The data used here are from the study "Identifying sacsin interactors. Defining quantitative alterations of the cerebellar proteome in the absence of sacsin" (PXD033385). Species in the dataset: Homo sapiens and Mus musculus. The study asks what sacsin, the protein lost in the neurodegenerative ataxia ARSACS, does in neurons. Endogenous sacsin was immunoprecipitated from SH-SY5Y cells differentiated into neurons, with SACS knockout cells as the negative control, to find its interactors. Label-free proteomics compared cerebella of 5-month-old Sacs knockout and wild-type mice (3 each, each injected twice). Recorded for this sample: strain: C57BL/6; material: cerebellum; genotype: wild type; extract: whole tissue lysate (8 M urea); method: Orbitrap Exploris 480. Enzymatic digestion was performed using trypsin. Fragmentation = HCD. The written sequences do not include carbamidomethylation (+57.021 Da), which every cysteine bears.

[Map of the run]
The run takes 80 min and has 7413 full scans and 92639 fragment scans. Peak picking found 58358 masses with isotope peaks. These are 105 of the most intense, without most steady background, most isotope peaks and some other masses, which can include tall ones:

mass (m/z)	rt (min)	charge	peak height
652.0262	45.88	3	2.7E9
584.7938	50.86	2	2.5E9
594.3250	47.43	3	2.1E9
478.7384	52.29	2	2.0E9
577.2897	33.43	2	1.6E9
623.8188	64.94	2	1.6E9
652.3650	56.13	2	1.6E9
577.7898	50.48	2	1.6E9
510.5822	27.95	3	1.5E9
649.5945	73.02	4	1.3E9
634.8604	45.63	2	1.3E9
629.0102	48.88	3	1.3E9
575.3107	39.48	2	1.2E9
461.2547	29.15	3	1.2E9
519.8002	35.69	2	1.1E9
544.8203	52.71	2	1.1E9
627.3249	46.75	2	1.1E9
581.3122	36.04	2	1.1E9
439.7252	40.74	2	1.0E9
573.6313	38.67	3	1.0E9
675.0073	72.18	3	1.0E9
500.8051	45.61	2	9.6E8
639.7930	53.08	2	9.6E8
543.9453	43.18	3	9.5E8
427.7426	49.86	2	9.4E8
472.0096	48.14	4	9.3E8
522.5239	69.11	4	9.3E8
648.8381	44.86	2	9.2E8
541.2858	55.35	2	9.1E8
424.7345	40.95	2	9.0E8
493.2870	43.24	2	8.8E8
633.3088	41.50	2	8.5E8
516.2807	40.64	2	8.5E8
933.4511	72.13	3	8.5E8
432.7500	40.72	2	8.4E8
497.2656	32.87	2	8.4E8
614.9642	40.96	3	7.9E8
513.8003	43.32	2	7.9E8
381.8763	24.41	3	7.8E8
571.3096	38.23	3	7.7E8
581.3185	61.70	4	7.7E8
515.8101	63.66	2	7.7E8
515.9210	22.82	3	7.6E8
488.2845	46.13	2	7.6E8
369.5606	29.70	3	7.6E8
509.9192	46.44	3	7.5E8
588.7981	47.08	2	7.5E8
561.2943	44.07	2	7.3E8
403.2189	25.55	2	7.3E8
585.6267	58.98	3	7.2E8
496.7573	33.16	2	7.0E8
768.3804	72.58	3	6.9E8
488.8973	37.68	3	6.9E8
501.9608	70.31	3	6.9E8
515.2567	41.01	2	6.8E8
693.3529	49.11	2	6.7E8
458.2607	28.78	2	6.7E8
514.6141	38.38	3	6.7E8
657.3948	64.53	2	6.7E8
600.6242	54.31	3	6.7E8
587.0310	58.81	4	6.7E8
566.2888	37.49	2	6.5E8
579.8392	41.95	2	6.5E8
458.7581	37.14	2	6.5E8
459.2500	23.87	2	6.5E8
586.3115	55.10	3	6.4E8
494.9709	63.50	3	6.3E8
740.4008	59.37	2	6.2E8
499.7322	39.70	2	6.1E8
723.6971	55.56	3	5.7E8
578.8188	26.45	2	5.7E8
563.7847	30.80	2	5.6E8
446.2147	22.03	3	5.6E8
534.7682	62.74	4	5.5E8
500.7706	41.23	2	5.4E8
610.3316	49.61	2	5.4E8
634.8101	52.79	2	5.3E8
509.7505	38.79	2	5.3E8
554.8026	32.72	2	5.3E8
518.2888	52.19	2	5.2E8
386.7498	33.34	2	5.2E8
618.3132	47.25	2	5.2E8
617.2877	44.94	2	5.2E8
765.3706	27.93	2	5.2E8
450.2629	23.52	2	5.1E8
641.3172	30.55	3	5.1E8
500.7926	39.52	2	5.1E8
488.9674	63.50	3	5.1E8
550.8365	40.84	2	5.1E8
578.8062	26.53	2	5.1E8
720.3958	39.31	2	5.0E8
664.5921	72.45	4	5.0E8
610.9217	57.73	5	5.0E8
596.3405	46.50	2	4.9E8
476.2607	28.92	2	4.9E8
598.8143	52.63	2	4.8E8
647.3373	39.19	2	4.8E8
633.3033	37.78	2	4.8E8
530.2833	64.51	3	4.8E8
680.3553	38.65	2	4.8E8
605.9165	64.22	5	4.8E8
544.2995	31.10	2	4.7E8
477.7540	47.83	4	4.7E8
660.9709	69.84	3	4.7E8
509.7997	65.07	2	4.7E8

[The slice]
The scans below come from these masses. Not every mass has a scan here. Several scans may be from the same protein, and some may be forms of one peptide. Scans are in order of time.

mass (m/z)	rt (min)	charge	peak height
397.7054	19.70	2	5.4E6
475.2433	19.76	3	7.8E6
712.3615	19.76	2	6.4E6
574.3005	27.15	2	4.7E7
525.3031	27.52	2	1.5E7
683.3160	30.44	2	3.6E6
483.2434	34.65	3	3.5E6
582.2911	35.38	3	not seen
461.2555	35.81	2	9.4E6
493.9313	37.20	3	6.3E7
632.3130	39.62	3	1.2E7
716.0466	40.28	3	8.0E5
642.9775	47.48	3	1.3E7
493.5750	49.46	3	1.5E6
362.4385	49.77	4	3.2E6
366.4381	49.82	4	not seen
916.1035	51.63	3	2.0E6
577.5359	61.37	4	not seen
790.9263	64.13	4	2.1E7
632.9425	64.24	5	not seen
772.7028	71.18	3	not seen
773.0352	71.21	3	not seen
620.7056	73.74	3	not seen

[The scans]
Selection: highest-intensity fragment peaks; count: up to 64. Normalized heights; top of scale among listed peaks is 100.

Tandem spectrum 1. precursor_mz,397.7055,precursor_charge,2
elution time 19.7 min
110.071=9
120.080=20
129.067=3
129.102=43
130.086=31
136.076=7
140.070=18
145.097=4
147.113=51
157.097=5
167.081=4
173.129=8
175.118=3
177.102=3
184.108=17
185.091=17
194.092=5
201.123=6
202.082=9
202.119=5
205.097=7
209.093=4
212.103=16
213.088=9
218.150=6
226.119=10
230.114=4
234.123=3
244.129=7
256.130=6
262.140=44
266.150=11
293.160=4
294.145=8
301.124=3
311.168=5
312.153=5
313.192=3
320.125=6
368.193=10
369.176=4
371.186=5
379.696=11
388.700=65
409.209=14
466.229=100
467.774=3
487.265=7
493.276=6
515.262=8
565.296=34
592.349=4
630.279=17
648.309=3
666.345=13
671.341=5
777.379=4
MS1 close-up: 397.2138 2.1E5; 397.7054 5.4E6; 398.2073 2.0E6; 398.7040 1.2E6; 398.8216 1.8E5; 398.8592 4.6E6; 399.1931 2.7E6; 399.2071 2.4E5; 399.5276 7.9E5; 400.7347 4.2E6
Leading candidate: QTVGFDK
Est. probability: 0.99
Lower-ranked matches: none in contention
Peak labels: [(120.080, "immonium F"), (129.102, "y1-H2O"), (130.086, "y1-NH3"), (147.113, "y1"), (157.097, "int. VG"), (173.129, "int. TV-CO"), (177.102, "int. GF-CO"), (201.123, "int. TV"), (202.119, "a2"), (205.097, "int. GF"), (212.103, "b2-H2O"), (213.088, "b2-NH3"), (230.114, "b2"), (244.129, "y2-H2O"), (262.140, "y2"), (311.168, "b3-H2O"), (312.153, "b3-NH3"), (320.125, "int. GFD"), (368.193, "b4-H2O"), (369.176, "b4-NH3"), (388.700, "precursor-H2O++"), (409.209, "y3"), (466.229, "y4"), (515.262, "b5-H2O"), (565.296, "y5"), (666.345, "y6")]

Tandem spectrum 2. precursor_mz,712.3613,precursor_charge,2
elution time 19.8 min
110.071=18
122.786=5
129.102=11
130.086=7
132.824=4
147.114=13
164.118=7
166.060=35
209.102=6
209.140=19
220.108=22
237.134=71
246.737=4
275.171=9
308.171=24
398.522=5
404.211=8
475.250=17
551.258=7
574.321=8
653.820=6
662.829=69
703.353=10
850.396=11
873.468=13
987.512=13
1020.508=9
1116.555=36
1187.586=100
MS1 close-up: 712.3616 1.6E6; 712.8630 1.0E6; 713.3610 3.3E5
Leading candidate: VHAENGELVAEGAK
Est. probability: 0.99
Lower-ranked matches: none in contention
Peak labels: [(110.071, "immonium H"), (129.102, "y1-H2O"), (130.086, "y1-NH3"), (147.114, "y1"), (209.102, "int. HA"), (209.140, "a2"), (237.134, "b2"), (275.171, "y3"), (308.171, "b3"), (404.211, "y4"), (475.250, "y5"), (551.258, "b5"), (574.321, "y6"), (653.820, "y13-H2O++"), (662.829, "y13++"), (703.353, "precursor-H2O++"), (850.396, "b8"), (873.468, "y9"), (987.512, "y10"), (1020.508, "b10"), (1116.555, "y11"), (1187.586, "y12")]

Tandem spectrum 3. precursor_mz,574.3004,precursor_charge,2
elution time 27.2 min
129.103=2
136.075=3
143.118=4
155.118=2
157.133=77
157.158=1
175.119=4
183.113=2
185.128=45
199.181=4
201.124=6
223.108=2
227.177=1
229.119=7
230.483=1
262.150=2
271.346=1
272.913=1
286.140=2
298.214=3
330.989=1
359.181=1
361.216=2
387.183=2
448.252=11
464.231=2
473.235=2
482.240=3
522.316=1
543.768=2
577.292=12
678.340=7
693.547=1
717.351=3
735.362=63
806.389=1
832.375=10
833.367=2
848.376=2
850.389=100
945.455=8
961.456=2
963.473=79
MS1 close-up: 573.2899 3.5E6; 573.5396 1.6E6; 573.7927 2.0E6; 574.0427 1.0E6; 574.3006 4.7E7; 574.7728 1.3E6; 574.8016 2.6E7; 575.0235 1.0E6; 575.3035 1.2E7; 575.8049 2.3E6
Leading candidate: AIIDGTESVSR
Est. probability: 0.99
Lower-ranked matches: none in contention
Peak labels: [(157.133, "a2"), (175.119, "y1"), (185.128, "b2"), (201.124, "int. ID-CO"), (229.119, "int. ID"), (262.150, "y2"), (286.140, "int. IDG"), (298.214, "b3"), (359.181, "y7-H2O++"), (361.216, "y3"), (448.252, "y4"), (473.235, "y9-H2O++"), (482.240, "y9++"), (577.292, "y5"), (678.340, "y6"), (717.351, "y7-H2O"), (735.362, "y7"), (832.375, "y8-H2O"), (833.367, "y8-NH3"), (850.389, "y8"), (945.455, "y9-H2O"), (963.473, "y9")]

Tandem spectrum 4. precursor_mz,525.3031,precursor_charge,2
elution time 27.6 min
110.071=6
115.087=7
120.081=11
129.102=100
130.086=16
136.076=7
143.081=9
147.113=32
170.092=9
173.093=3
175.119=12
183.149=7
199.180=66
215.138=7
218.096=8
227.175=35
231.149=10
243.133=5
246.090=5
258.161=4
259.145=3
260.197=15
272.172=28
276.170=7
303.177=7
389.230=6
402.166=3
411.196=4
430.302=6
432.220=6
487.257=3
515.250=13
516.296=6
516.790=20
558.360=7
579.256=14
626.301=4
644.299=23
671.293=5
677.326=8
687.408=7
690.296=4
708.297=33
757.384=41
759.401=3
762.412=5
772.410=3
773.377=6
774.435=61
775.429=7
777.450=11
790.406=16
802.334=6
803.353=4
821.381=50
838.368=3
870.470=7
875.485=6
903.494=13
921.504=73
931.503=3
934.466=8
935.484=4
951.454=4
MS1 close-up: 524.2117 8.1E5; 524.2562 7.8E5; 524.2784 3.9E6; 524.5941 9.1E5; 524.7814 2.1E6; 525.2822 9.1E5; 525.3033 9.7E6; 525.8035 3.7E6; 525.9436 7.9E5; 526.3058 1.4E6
Leading candidate: KFSEQGLLK
Est. probability: 0.99
Lower-ranked matches: none in contention
Peak labels: [(120.081, "immonium F"), (129.102, "y1-H2O"), (130.086, "y1-NH3"), (147.113, "y1"), (258.161, "b2-H2O"), (259.145, "b2-NH3"), (260.197, "y2"), (276.170, "b2"), (430.302, "y4"), (516.296, "precursor-H2O++"), (516.790, "precursor-NH3++"), (558.360, "y5"), (677.326, "b6"), (687.408, "y6"), (762.412, "a7"), (773.377, "b7-NH3"), (774.435, "y7"), (790.406, "b7"), (903.494, "b8"), (921.504, "y8")]
Likely also present: LLIEM(ox)EQR (2+), giving y1 175.119, b2 227.175, y2 303.177, y3 432.220, y4 579.256, y5 708.297, y6 821.381, y7 934.466

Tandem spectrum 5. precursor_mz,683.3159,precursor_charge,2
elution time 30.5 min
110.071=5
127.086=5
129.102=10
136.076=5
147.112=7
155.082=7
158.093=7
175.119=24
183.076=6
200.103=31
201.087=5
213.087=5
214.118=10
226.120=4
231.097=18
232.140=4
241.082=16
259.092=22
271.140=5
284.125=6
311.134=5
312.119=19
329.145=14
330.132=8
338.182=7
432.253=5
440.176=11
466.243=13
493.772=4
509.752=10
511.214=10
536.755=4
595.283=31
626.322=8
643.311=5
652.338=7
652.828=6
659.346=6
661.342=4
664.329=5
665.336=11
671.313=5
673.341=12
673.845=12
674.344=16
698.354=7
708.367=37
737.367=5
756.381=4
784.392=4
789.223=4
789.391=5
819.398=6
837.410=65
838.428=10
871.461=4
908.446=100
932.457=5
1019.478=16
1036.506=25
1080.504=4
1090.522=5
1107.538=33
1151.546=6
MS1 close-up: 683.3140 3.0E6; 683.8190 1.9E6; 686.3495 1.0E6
Leading candidate: EEAQAEIEQYR
Est. probability: 0.99
Lower-ranked matches: none in contention
Peak labels: [(136.076, "immonium Y"), (158.093, "y1-NH3"), (175.119, "y1"), (183.076, "int. EA-H2O"), (200.103, "int. AQ"), (201.087, "int. EA"), (231.097, "a2"), (241.082, "b2-H2O"), (259.092, "b2"), (271.140, "int. AQA"), (311.134, "int. EAQ-H2O"), (312.119, "b3-H2O"), (329.145, "int. EAQ"), (330.132, "b3"), (338.182, "y2"), (440.176, "b4-H2O"), (466.243, "y3"), (509.752, "y8-H2O++"), (511.214, "b5-H2O"), (595.283, "y4"), (708.367, "y5"), (819.398, "y6-H2O"), (837.410, "y6"), (908.446, "y7"), (1019.478, "y8-NH3"), (1036.506, "y8"), (1090.522, "y9-NH3"), (1107.538, "y9")]

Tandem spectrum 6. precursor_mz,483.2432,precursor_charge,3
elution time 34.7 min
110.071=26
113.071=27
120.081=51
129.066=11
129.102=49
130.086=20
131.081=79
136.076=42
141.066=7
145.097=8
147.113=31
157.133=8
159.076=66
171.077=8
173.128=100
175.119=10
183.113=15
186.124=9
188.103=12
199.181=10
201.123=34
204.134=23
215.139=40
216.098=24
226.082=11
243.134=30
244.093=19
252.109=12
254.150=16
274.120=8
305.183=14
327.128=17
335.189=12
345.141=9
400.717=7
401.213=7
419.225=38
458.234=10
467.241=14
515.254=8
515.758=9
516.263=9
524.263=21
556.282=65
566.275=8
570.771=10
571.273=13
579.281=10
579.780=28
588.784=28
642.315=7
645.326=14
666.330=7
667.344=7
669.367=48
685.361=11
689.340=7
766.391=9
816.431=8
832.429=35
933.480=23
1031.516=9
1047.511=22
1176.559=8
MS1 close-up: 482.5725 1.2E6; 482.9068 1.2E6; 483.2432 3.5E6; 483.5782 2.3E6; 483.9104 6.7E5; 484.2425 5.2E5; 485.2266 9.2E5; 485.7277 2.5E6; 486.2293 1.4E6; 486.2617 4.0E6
Leading candidate: no confident match

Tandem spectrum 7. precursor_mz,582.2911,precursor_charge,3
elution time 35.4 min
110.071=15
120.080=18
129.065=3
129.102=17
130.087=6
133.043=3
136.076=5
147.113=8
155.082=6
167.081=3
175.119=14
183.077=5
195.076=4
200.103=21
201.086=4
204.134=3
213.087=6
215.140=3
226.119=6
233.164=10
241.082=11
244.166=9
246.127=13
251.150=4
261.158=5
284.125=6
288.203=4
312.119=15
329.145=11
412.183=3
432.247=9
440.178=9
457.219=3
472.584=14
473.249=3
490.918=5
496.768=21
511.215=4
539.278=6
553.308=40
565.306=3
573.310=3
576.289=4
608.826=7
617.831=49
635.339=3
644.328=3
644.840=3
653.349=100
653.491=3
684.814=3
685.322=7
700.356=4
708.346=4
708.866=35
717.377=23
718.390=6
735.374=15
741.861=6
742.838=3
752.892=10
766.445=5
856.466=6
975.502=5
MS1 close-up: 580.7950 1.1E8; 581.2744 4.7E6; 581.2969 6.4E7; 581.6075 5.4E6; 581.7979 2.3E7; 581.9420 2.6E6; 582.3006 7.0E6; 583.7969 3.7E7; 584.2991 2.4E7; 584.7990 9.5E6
Leading candidate: EE(-h2o)AQAEIEQYRLQR
Est. probability: 0.45
Lower-ranked matches: E(-h2o)EAQAEIEQYRLQR (prob. 0.45)
Peak labels (best match): [(136.076, "immonium Y"), (155.082, "int. E(-h2o)A-CO"), (175.119, "y1"), (183.077, "int. E(-h2o)A"), (200.103, "int. AQ"), (201.086, "int. AE"), (213.087, "a2"), (241.082, "b2"), (284.125, "a3"), (312.119, "b3"), (329.145, "int. QAE"), (412.183, "a4"), (432.247, "y6++"), (440.178, "b4"), (496.768, "y7++"), (511.215, "b5"), (539.278, "y13+++"), (553.308, "y8++"), (576.289, "precursor-H2O+++"), (608.826, "y9-H2O++"), (617.831, "y9++"), (644.840, "y10-NH3++"), (653.349, "y10++"), (708.866, "y11-NH3++"), (717.377, "y11++"), (752.892, "y12++"), (975.502, "y7-NH3")]

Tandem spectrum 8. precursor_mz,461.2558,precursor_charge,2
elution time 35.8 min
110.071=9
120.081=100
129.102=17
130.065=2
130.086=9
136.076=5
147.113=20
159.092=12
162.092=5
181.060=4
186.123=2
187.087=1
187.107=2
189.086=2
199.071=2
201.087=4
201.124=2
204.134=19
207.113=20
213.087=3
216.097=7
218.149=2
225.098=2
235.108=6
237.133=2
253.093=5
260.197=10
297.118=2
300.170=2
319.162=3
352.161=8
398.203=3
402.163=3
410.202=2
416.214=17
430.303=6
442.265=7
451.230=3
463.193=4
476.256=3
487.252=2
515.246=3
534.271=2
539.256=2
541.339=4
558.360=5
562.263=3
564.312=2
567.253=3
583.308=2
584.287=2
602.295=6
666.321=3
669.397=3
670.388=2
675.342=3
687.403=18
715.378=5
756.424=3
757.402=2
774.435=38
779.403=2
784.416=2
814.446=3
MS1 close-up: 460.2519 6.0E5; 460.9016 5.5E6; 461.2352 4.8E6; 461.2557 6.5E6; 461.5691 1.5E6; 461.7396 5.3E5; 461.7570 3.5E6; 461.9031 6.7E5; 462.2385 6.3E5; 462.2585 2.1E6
Compared with scan 4, this peptide measures about 128.09 Da lighter. Recurring here: that scan's y1, y2, y4, y5, y6 and y7.
Leading candidate: FSEQGLLK
Est. probability: 0.99
Lower-ranked matches: none in contention
Peak labels: [(120.081, "immonium F"), (129.102, "y1-H2O"), (130.086, "y1-NH3"), (147.113, "y1"), (207.113, "a2"), (235.108, "b2"), (260.197, "y2"), (402.163, "int. SEQG"), (430.303, "y4"), (541.339, "y5-NH3"), (558.360, "y5"), (669.397, "y6-H2O"), (687.403, "y6"), (756.424, "y7-H2O"), (774.435, "y7")]

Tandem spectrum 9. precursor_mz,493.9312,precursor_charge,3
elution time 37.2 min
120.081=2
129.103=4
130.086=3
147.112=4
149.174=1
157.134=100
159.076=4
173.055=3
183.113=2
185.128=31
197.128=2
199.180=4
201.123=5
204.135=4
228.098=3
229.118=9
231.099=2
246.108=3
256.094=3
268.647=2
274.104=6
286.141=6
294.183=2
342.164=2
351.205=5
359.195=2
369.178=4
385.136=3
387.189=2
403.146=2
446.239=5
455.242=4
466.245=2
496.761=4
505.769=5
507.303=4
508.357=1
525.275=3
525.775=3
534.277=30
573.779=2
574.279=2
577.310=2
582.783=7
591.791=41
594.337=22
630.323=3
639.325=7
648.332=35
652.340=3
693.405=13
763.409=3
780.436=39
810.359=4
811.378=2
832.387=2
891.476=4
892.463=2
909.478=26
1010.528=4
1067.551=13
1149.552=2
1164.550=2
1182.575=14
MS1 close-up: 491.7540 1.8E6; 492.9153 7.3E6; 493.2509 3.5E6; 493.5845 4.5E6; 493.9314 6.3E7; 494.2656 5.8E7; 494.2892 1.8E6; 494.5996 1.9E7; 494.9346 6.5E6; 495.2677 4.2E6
Against scan 3, the neutral mass is about 332.19 Da heavier. The peaks in common include scan 3's b2. Shifted by that mass: scan 3's y1 to 507.303 (y4 here), y2 to 594.337 (y5 here), y3 to 693.405 (y6 here), y4 to 780.436 (y7 here), y5 to 909.478 (y8 here).
Leading candidate: AIIDGTESVSRFGK
Est. probability: 0.99
Lower-ranked matches: none in contention
Peak labels: [(120.081, "immonium F"), (129.103, "y1-H2O"), (130.086, "y1-NH3"), (147.112, "y1"), (157.134, "a2"), (159.076, "int. GT"), (173.055, "int. DG"), (185.128, "b2"), (201.123, "int. ID-CO"), (204.135, "y2"), (229.118, "int. ID"), (231.099, "int. TE"), (256.094, "int. DGT-H2O"), (274.104, "int. DGT"), (286.141, "int. IDG"), (351.205, "y3"), (387.189, "int. IDGT"), (403.146, "int. DGTE"), (446.239, "y8-H2O++"), (455.242, "y8++"), (496.761, "y9-H2O++"), (505.769, "y9++"), (507.303, "y4"), (525.275, "y10-H2O++"), (525.775, "y10-H2O++ M+1"), (534.277, "y10++"), (577.310, "y5-NH3"), (582.783, "y11-H2O++"), (591.791, "y11++"), (594.337, "y5"), (630.323, "b12-NH3++"), (639.325, "y12-H2O++"), (648.332, "y12++"), (693.405, "y6"), (763.409, "y7-NH3"), (780.436, "y7"), (891.476, "y8-H2O"), (909.478, "y8"), (1010.528, "y9"), (1067.551, "y10"), (1182.575, "y11")]

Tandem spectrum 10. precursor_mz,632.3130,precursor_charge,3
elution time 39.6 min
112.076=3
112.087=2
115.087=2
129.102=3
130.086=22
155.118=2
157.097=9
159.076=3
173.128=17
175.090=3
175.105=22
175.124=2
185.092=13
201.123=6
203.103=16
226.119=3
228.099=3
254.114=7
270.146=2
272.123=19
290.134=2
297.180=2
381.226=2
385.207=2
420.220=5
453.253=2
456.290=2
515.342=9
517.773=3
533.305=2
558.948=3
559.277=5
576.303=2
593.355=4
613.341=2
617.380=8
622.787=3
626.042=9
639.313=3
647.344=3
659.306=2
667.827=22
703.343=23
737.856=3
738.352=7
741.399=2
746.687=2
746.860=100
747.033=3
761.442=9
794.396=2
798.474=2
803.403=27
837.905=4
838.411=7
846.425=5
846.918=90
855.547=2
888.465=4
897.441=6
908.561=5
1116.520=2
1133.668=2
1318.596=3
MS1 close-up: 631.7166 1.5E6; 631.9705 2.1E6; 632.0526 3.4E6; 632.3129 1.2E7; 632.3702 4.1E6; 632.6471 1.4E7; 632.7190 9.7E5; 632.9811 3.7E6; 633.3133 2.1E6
Leading candidate: TTSISAGNEEFQDAIRR
Est. probability: 0.99
Lower-ranked matches: none in contention
Peak labels: [(112.087, "immonium R-NH3"), (159.076, "int. SA"), (175.105, "a2"), (185.092, "b2-H2O"), (203.103, "b2"), (272.123, "b3-H2O"), (290.134, "b3"), (385.207, "b4-H2O"), (453.253, "y7++"), (515.342, "y4"), (517.773, "y8++"), (613.341, "y5-NH3"), (639.313, "y10++"), (659.306, "y11-NH3++"), (667.827, "y11++"), (703.343, "y12++"), (737.856, "y13-H2O++"), (738.352, "y13-NH3++"), (741.399, "y6-NH3"), (746.860, "y13++"), (794.396, "y14-H2O++"), (803.403, "y14++"), (837.905, "y15-H2O++"), (838.411, "y15-NH3++"), (846.918, "y15++"), (888.465, "y7-NH3"), (897.441, "y16++")]
Likely also present: SIVIRPLEPQPAPHLAR (3+), giving b2 201.123, y5 593.355, y7 761.442, b8 908.561, b10 1133.668

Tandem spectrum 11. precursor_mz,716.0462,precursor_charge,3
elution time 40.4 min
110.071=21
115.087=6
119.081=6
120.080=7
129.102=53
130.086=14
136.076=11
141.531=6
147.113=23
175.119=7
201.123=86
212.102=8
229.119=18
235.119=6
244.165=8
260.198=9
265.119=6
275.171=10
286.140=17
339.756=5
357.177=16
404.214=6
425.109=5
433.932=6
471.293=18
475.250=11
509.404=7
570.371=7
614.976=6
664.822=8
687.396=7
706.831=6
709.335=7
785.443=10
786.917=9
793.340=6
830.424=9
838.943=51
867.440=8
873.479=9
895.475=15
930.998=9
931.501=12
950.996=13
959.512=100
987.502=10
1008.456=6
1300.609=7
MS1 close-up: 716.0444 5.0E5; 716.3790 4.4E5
Relative to scan 2, the neutral mass is about 722.41 Da heavier. Recurring here: that scan's y1, y3, y4, y5, y9 and y10.
Leading candidate: DIGAIPRVHAENGELVAEGAK
Est. probability: 0.99
Lower-ranked matches: none in contention
Peak labels: [(110.071, "immonium H"), (129.102, "y1-H2O"), (130.086, "y1-NH3"), (147.113, "y1"), (201.123, "a2"), (229.119, "b2"), (275.171, "y3"), (286.140, "b3"), (357.177, "b4"), (404.214, "y4"), (475.250, "y5"), (687.396, "y7"), (786.917, "b15++"), (830.424, "y16-NH3++"), (838.943, "y16++"), (873.479, "y9"), (895.475, "y17++"), (930.998, "y18++"), (931.501, "y18++ M+1"), (950.996, "y19-NH3++"), (959.512, "y19++"), (987.502, "y10")]

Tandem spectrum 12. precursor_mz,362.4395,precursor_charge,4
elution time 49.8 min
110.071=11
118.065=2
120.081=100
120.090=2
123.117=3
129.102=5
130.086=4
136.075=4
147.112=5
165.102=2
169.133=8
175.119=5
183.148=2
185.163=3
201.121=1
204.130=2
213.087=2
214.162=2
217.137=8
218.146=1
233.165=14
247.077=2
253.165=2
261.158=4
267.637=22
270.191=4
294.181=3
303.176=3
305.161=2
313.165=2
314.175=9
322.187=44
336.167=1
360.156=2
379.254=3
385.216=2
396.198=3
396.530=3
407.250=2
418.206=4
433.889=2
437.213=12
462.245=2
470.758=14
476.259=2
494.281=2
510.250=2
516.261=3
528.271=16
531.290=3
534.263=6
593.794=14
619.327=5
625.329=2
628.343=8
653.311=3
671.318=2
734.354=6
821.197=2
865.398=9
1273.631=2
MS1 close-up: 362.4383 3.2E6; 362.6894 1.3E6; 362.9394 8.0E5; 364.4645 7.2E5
Leading candidate: FLMDLRHPDFR
Est. probability: 0.99
Lower-ranked matches: none in contention
Peak labels: [(110.071, "immonium H"), (120.081, "immonium F"), (175.119, "y1"), (213.087, "int. PD"), (233.165, "a2"), (247.077, "int. MD"), (261.158, "b2"), (267.637, "y4++"), (270.191, "int. LR"), (305.161, "b7+++"), (314.175, "y7+++"), (322.187, "y2"), (336.167, "y5++"), (360.156, "int. LMD"), (385.216, "int. DLR"), (396.198, "y9+++"), (396.530, "y9+++ M+1"), (407.250, "int. LRH"), (433.889, "y10+++"), (437.213, "y3"), (462.245, "y7-NH3++"), (470.758, "y7++"), (516.261, "y4-H2O"), (528.271, "y8++"), (534.263, "y4"), (593.794, "y9++"), (653.311, "y5-H2O"), (671.318, "y5")]

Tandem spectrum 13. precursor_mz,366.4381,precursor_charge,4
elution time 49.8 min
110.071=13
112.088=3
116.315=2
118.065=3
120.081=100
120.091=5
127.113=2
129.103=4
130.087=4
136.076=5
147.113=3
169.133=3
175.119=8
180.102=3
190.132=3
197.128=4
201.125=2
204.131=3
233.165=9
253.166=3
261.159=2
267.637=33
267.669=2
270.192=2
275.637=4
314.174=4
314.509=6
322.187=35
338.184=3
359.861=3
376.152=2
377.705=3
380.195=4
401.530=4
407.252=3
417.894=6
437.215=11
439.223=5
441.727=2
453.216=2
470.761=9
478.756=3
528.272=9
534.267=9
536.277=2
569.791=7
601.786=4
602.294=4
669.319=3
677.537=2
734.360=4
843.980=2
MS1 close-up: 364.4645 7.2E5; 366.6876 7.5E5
Compared with scan 12, the neutral mass is about 15.99 Da heavier. The peaks in common include scan 12's y1, y2, y3, y4, y4++, y7++, y7+++ and y8++. Moved by the same mass, divided by the ion's charge: that scan's y9++ to 601.786, y9+++ to 401.530, y10+++ to 439.223.
Leading candidate: FLM(ox)DLRHPDFR
Est. probability: 0.99
Lower-ranked matches: none in contention
Peak labels: [(110.071, "immonium H"), (112.088, "immonium R-NH3"), (120.081, "immonium F"), (175.119, "y1"), (233.165, "a2"), (261.159, "b2"), (267.637, "y4++"), (270.192, "int. LR"), (314.174, "y7+++"), (322.187, "y2"), (376.152, "int. LM(ox)D"), (380.195, "a3"), (401.530, "y9+++"), (407.252, "int. LRH"), (437.215, "y3"), (439.223, "y10+++"), (470.761, "y7++"), (528.272, "y8++"), (534.267, "y4"), (569.791, "y9-CH4SO++"), (601.786, "y9++")]

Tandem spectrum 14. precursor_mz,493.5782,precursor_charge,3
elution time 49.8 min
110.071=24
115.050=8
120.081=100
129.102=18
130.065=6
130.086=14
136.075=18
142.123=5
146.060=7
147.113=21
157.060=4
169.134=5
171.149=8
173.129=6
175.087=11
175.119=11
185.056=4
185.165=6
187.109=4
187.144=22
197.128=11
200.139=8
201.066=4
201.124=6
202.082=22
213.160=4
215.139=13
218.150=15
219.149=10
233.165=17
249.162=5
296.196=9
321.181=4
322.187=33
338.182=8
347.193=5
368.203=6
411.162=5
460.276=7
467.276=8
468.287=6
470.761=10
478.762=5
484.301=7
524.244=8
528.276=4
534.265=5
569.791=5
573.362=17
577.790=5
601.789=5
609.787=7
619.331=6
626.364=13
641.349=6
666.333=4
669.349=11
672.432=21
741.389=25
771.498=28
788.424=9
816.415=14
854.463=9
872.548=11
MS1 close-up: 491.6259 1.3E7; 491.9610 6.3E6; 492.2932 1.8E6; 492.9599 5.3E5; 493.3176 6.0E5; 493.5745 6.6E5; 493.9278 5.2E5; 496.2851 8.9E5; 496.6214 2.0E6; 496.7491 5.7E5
Leading candidate: FLM(ox)DLRH(ox)PDFR
Est. probability: 0.50
Lower-ranked matches: none in contention
Peak labels: [(110.071, "immonium H"), (120.081, "immonium F"), (175.119, "y1"), (233.165, "a2"), (322.187, "y2"), (478.762, "y7++"), (534.265, "y4"), (577.790, "y9-CH4SO++"), (609.787, "y9++"), (666.333, "y10++")]

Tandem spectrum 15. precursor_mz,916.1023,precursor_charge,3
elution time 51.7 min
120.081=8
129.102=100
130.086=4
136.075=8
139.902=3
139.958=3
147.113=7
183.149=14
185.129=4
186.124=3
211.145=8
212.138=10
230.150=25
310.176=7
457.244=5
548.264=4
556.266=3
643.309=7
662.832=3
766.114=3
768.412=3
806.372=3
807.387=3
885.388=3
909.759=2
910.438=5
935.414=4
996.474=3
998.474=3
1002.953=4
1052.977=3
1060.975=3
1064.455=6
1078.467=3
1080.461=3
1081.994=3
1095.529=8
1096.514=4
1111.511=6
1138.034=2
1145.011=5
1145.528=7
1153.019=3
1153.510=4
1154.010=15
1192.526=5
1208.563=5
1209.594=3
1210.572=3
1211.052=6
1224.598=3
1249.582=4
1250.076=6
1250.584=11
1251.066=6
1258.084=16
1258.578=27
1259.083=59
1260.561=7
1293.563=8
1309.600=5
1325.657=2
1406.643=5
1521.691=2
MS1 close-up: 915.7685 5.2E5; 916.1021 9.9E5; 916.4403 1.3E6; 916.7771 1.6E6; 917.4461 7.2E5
Leading candidate: TKPIW(ox)TRNPDDITQEEYGEFYK
Est. probability: 0.55
Lower-ranked matches: TKPIWTRNP(ox)DDITQEEYGEFYK (prob. 0.15)
Peak labels (best match): [(120.081, "immonium F"), (129.102, "y1-H2O"), (130.086, "y1-NH3"), (136.075, "immonium Y"), (147.113, "y1"), (183.149, "int. PI-CO"), (211.145, "int. PI"), (212.138, "b2-H2O"), (230.150, "b2"), (310.176, "y2"), (457.244, "y3"), (643.309, "y5"), (806.372, "y6"), (935.414, "y7"), (1052.977, "y17++"), (1064.455, "y8"), (1145.011, "y18-H2O++"), (1145.528, "b19++"), (1154.010, "y18++"), (1192.526, "y9"), (1250.076, "y20-H2O++"), (1250.584, "y20-H2O++ M+1"), (1259.083, "y20++"), (1293.563, "y10"), (1406.643, "y11")]

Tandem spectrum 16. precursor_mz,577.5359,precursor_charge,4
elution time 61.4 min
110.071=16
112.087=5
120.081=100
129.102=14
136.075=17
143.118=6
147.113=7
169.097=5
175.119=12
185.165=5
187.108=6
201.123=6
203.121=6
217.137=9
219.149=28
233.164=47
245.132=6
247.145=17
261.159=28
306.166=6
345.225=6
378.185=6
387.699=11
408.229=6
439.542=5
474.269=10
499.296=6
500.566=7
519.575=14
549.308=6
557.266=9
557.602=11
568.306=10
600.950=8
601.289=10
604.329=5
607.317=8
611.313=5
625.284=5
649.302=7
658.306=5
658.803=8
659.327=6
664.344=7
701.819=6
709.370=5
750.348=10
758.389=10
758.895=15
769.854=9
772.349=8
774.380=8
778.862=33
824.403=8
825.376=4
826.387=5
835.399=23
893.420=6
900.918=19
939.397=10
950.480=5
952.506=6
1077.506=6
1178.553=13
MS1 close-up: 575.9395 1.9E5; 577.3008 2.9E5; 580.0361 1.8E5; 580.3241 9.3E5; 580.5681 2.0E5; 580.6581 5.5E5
Leading candidate: FLFVMLGPSHTSTDYHELGR
Est. probability: 0.99
Lower-ranked matches: none in contention
Peak labels: [(110.071, "immonium H"), (112.087, "immonium R-NH3"), (120.081, "immonium F"), (136.075, "immonium Y"), (175.119, "y1"), (217.137, "int. ML-CO"), (219.149, "int. FV-CO"), (233.164, "a2"), (245.132, "int. ML"), (247.145, "int. FV"), (261.159, "b2"), (306.166, "y5++"), (345.225, "y3"), (378.185, "int. FVM"), (387.699, "y6++"), (408.229, "b3"), (474.269, "y4"), (500.566, "y13+++"), (519.575, "y14+++"), (557.266, "y15+++"), (557.602, "y15+++ M+1"), (600.950, "y16+++"), (601.289, "y16+++ M+1"), (649.302, "y11-H2O++"), (658.306, "y11++"), (658.803, "y11++ M+1"), (659.327, "b12++"), (701.819, "y12++"), (750.348, "y13++"), (769.854, "y14-H2O++"), (774.380, "y6"), (778.862, "y14++"), (826.387, "y15-H2O++"), (835.399, "y15++"), (900.918, "y16++"), (1077.506, "y9"), (1178.553, "y10")]

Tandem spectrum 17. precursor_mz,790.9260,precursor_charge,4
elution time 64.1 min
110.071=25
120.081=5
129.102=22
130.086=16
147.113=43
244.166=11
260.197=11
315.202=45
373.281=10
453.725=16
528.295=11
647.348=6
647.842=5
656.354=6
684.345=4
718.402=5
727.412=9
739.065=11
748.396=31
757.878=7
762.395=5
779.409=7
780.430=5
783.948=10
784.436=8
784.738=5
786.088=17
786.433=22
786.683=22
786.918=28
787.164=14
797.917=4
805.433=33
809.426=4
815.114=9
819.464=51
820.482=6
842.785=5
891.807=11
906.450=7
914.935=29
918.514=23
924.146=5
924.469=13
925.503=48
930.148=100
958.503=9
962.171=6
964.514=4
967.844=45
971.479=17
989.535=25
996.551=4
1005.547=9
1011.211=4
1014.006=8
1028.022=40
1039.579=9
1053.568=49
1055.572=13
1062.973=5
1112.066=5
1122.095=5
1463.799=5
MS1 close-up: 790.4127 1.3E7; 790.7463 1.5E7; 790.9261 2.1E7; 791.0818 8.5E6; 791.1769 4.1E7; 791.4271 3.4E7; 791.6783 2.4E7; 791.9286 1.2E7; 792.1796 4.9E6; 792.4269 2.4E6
Leading candidate: IREILAETIREELAPDQQHLSTEDLIK
Est. probability: 0.99
Lower-ranked matches: none in contention
Peak labels: [(110.071, "immonium H"), (129.102, "y1-H2O"), (130.086, "y1-NH3"), (147.113, "y1"), (260.197, "y2"), (373.281, "y3"), (528.295, "y9++"), (647.348, "y11-H2O++"), (647.842, "y11-NH3++"), (656.354, "y11++"), (718.402, "y6"), (727.412, "b12++"), (748.396, "b19+++"), (762.395, "y13++"), (779.409, "y20+++"), (783.948, "b13++"), (786.088, "b20+++"), (786.433, "precursor-H2O++++"), (786.683, "precursor-NH3++++"), (797.917, "y14++"), (805.433, "y7"), (815.114, "b21+++"), (819.464, "b14++"), (891.807, "b23+++"), (918.514, "y8"), (925.503, "b16++"), (930.148, "b24+++"), (964.514, "y25+++"), (967.844, "b25+++"), (989.535, "b17++"), (1005.547, "b26+++"), (1053.568, "b18++"), (1055.572, "y9"), (1122.095, "b19++")]

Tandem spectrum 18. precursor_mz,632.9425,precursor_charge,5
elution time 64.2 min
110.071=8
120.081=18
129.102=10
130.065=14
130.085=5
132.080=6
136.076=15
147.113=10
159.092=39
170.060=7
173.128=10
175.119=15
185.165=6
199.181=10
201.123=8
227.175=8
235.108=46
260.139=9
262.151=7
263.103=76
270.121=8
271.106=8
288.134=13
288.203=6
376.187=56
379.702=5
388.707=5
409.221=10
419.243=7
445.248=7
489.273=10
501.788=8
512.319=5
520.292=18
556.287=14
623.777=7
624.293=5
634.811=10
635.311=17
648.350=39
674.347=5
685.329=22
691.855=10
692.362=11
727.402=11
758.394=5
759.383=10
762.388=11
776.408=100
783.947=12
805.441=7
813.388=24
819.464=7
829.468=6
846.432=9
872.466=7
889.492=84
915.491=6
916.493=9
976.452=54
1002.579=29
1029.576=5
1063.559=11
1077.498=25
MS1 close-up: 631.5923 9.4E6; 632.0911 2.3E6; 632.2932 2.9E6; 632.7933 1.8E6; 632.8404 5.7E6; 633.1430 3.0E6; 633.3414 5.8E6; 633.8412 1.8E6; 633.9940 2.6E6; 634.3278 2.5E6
Same neutral mass as scan 17, in a different charge state and at about the same time. Recurring here: that scan's b12++, b13++, b14++, y1 and y13++.
Leading candidate: IREILAETIREELAPDQQHLSTEDLIK
Est. probability: 0.60
Lower-ranked matches: none in contention
Peak labels: [(110.071, "immonium H"), (129.102, "y1-H2O"), (130.085, "y1-NH3"), (147.113, "y1"), (512.319, "b4"), (727.402, "b12++"), (762.388, "y13++"), (783.947, "b13++"), (819.464, "b14++"), (916.493, "b16-H2O++")]
Likely also present: DFLLQQTMLR (2+), giving y1 175.119, b2 263.103, y2 288.203, b3 376.187, y3 419.243, b4 489.273, y4 520.292, y5 648.350, y6 776.408, b7 846.432, y7 889.492, y8 1002.579

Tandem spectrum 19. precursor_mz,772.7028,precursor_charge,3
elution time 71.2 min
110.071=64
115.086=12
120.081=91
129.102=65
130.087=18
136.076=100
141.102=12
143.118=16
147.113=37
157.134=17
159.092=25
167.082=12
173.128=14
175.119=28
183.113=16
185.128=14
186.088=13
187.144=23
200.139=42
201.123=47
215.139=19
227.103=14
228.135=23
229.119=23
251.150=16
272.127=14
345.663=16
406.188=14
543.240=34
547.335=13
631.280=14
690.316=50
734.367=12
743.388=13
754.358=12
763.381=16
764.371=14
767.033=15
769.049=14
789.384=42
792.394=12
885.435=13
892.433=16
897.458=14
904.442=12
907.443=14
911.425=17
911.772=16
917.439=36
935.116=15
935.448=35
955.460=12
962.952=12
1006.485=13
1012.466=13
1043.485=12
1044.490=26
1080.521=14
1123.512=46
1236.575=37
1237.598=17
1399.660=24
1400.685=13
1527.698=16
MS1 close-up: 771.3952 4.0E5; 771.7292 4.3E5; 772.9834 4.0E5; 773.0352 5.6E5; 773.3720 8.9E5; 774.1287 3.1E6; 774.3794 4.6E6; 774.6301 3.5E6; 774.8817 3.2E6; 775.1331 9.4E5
Leading candidate: DLYMLRDSELYQVFHACR
Est. probability: 0.99
Lower-ranked matches: none in contention
Peak labels: [(110.071, "immonium H"), (120.081, "immonium F"), (136.076, "immonium Y"), (175.119, "y1"), (200.139, "int. QV-CO"), (201.123, "a2"), (228.135, "int. QV"), (229.119, "b2"), (272.127, "y4++"), (345.663, "y5++"), (406.188, "y3"), (543.240, "y4"), (690.316, "y5"), (764.371, "b12++"), (767.033, "precursor-NH3+++"), (789.384, "y6"), (792.394, "b6"), (897.458, "y14++"), (907.443, "b7"), (917.439, "y7"), (962.952, "y15++"), (1044.490, "y16++"), (1080.521, "y8"), (1123.512, "b9"), (1236.575, "b10"), (1399.660, "b11"), (1527.698, "b12")]

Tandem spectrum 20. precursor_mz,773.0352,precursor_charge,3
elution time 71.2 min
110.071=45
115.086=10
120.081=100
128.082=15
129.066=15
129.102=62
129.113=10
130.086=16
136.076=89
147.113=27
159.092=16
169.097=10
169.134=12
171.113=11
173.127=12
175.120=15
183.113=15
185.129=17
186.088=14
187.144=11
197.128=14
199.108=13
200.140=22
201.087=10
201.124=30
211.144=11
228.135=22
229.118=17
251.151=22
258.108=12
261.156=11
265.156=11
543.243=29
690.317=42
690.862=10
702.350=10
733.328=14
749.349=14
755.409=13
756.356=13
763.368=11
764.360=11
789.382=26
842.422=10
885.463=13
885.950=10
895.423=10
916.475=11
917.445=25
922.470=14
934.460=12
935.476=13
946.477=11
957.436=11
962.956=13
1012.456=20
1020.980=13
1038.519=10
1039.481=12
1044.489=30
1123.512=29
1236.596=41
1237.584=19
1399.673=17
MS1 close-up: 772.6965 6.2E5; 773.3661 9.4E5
Leading candidate: DLYMLRDSELYQVFHACR at M+1
Est. probability: 0.99
Lower-ranked matches: none in contention
Peak labels: [(110.071, "immonium H"), (120.081, "immonium F"), (129.113, "immonium R"), (136.076, "immonium Y"), (175.120, "y1"), (200.140, "int. QV-CO"), (201.124, "a2"), (228.135, "int. QV"), (229.118, "b2"), (543.243, "y4"), (690.317, "y5"), (764.360, "b12++"), (789.382, "y6"), (917.445, "y7"), (962.956, "y15++"), (1044.489, "y16++"), (1123.512, "b9"), (1236.596, "b10"), (1399.673, "b11")]

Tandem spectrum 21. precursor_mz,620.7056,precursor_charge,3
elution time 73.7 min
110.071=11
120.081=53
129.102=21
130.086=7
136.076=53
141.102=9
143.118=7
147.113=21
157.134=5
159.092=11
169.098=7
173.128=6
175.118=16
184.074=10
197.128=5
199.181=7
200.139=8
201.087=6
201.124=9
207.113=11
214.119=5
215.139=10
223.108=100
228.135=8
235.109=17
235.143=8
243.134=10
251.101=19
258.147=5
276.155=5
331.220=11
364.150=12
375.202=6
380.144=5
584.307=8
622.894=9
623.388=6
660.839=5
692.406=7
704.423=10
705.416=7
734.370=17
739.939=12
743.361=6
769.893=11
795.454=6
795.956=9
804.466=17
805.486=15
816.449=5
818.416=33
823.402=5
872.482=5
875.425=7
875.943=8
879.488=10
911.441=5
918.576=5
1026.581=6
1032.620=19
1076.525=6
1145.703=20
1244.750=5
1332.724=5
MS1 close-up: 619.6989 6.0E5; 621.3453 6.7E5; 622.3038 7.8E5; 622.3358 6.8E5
Leading candidate: no peptide assigned

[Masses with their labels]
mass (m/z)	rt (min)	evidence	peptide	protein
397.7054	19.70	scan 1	QTVGFDK	Cep76
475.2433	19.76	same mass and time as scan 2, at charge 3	VHAENGELVAEGAK	Dpysl5
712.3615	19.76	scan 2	VHAENGELVAEGAK	Dpysl5
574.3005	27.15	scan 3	AIIDGTESVSR	Ptprz1
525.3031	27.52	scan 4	KFSEQGLLK	Ptprz1
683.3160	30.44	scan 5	EEAQAEIEQYR	Atp6v1g1
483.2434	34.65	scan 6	no label	-
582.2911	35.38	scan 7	EE(-h2o)AQAEIEQYRLQR (site uncertain)	Atp6v1g1
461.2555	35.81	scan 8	FSEQGLLK	Ptprz1
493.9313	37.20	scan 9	AIIDGTESVSRFGK	Ptprz1
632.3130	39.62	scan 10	TTSISAGNEEFQDAIRR	Cep76
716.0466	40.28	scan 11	DIGAIPRVHAENGELVAEGAK	Dpysl5
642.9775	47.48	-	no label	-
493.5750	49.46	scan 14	FLM(ox)DLRH(ox)PDFR (only a guess)	Stxbp1, if the peptide is right
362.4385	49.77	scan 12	FLMDLRHPDFR	Stxbp1
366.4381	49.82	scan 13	FLM(ox)DLRHPDFR	Stxbp1
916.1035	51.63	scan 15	TKPIW(ox)TRNPDDITQEEYGEFYK (uncertain)	Hsp90ab1, if the peptide is right
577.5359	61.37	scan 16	FLFVMLGPSHTSTDYHELGR	Slc4a3
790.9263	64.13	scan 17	IREILAETIREELAPDQQHLSTEDLIK	Cep76
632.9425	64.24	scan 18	IREILAETIREELAPDQQHLSTEDLIK (uncertain)	Cep76, if the peptide is right
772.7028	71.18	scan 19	DLYMLRDSELYQVFHACR	Dpysl5
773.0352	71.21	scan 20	DLYMLRDSELYQVFHACR at M+1	Dpysl5
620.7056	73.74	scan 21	no label	-

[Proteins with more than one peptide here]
- Scans 1, 10 and 17: 3 peptides of Centrosomal protein of 76 kDa (Cep76, Q0VEJ0). These scans cover residues 28-54, 86-92 and 569-585 of its 659 residues. Scan 18 may belong here too.
- Scans 2, 11, 19 and 20: 3 peptides of Dihydropyrimidinase-related protein 5 (Dpysl5, Q9EQF6). These scans cover residues 165-203 of its 564 residues.
- Scans 3, 4, 8 and 9: 4 peptides of Receptor-type tyrosine-protein phosphatase zeta (Ptprz1, B9EKR1). These scans cover residues 195-208 and 1275-1283 of its 2312 residues.
- Scans 5 and 7: 2 peptides of V-type proton ATPase subunit G 1 (Atp6v1g1, Q9CR51). These scans cover residues 38-51 of its 118 residues.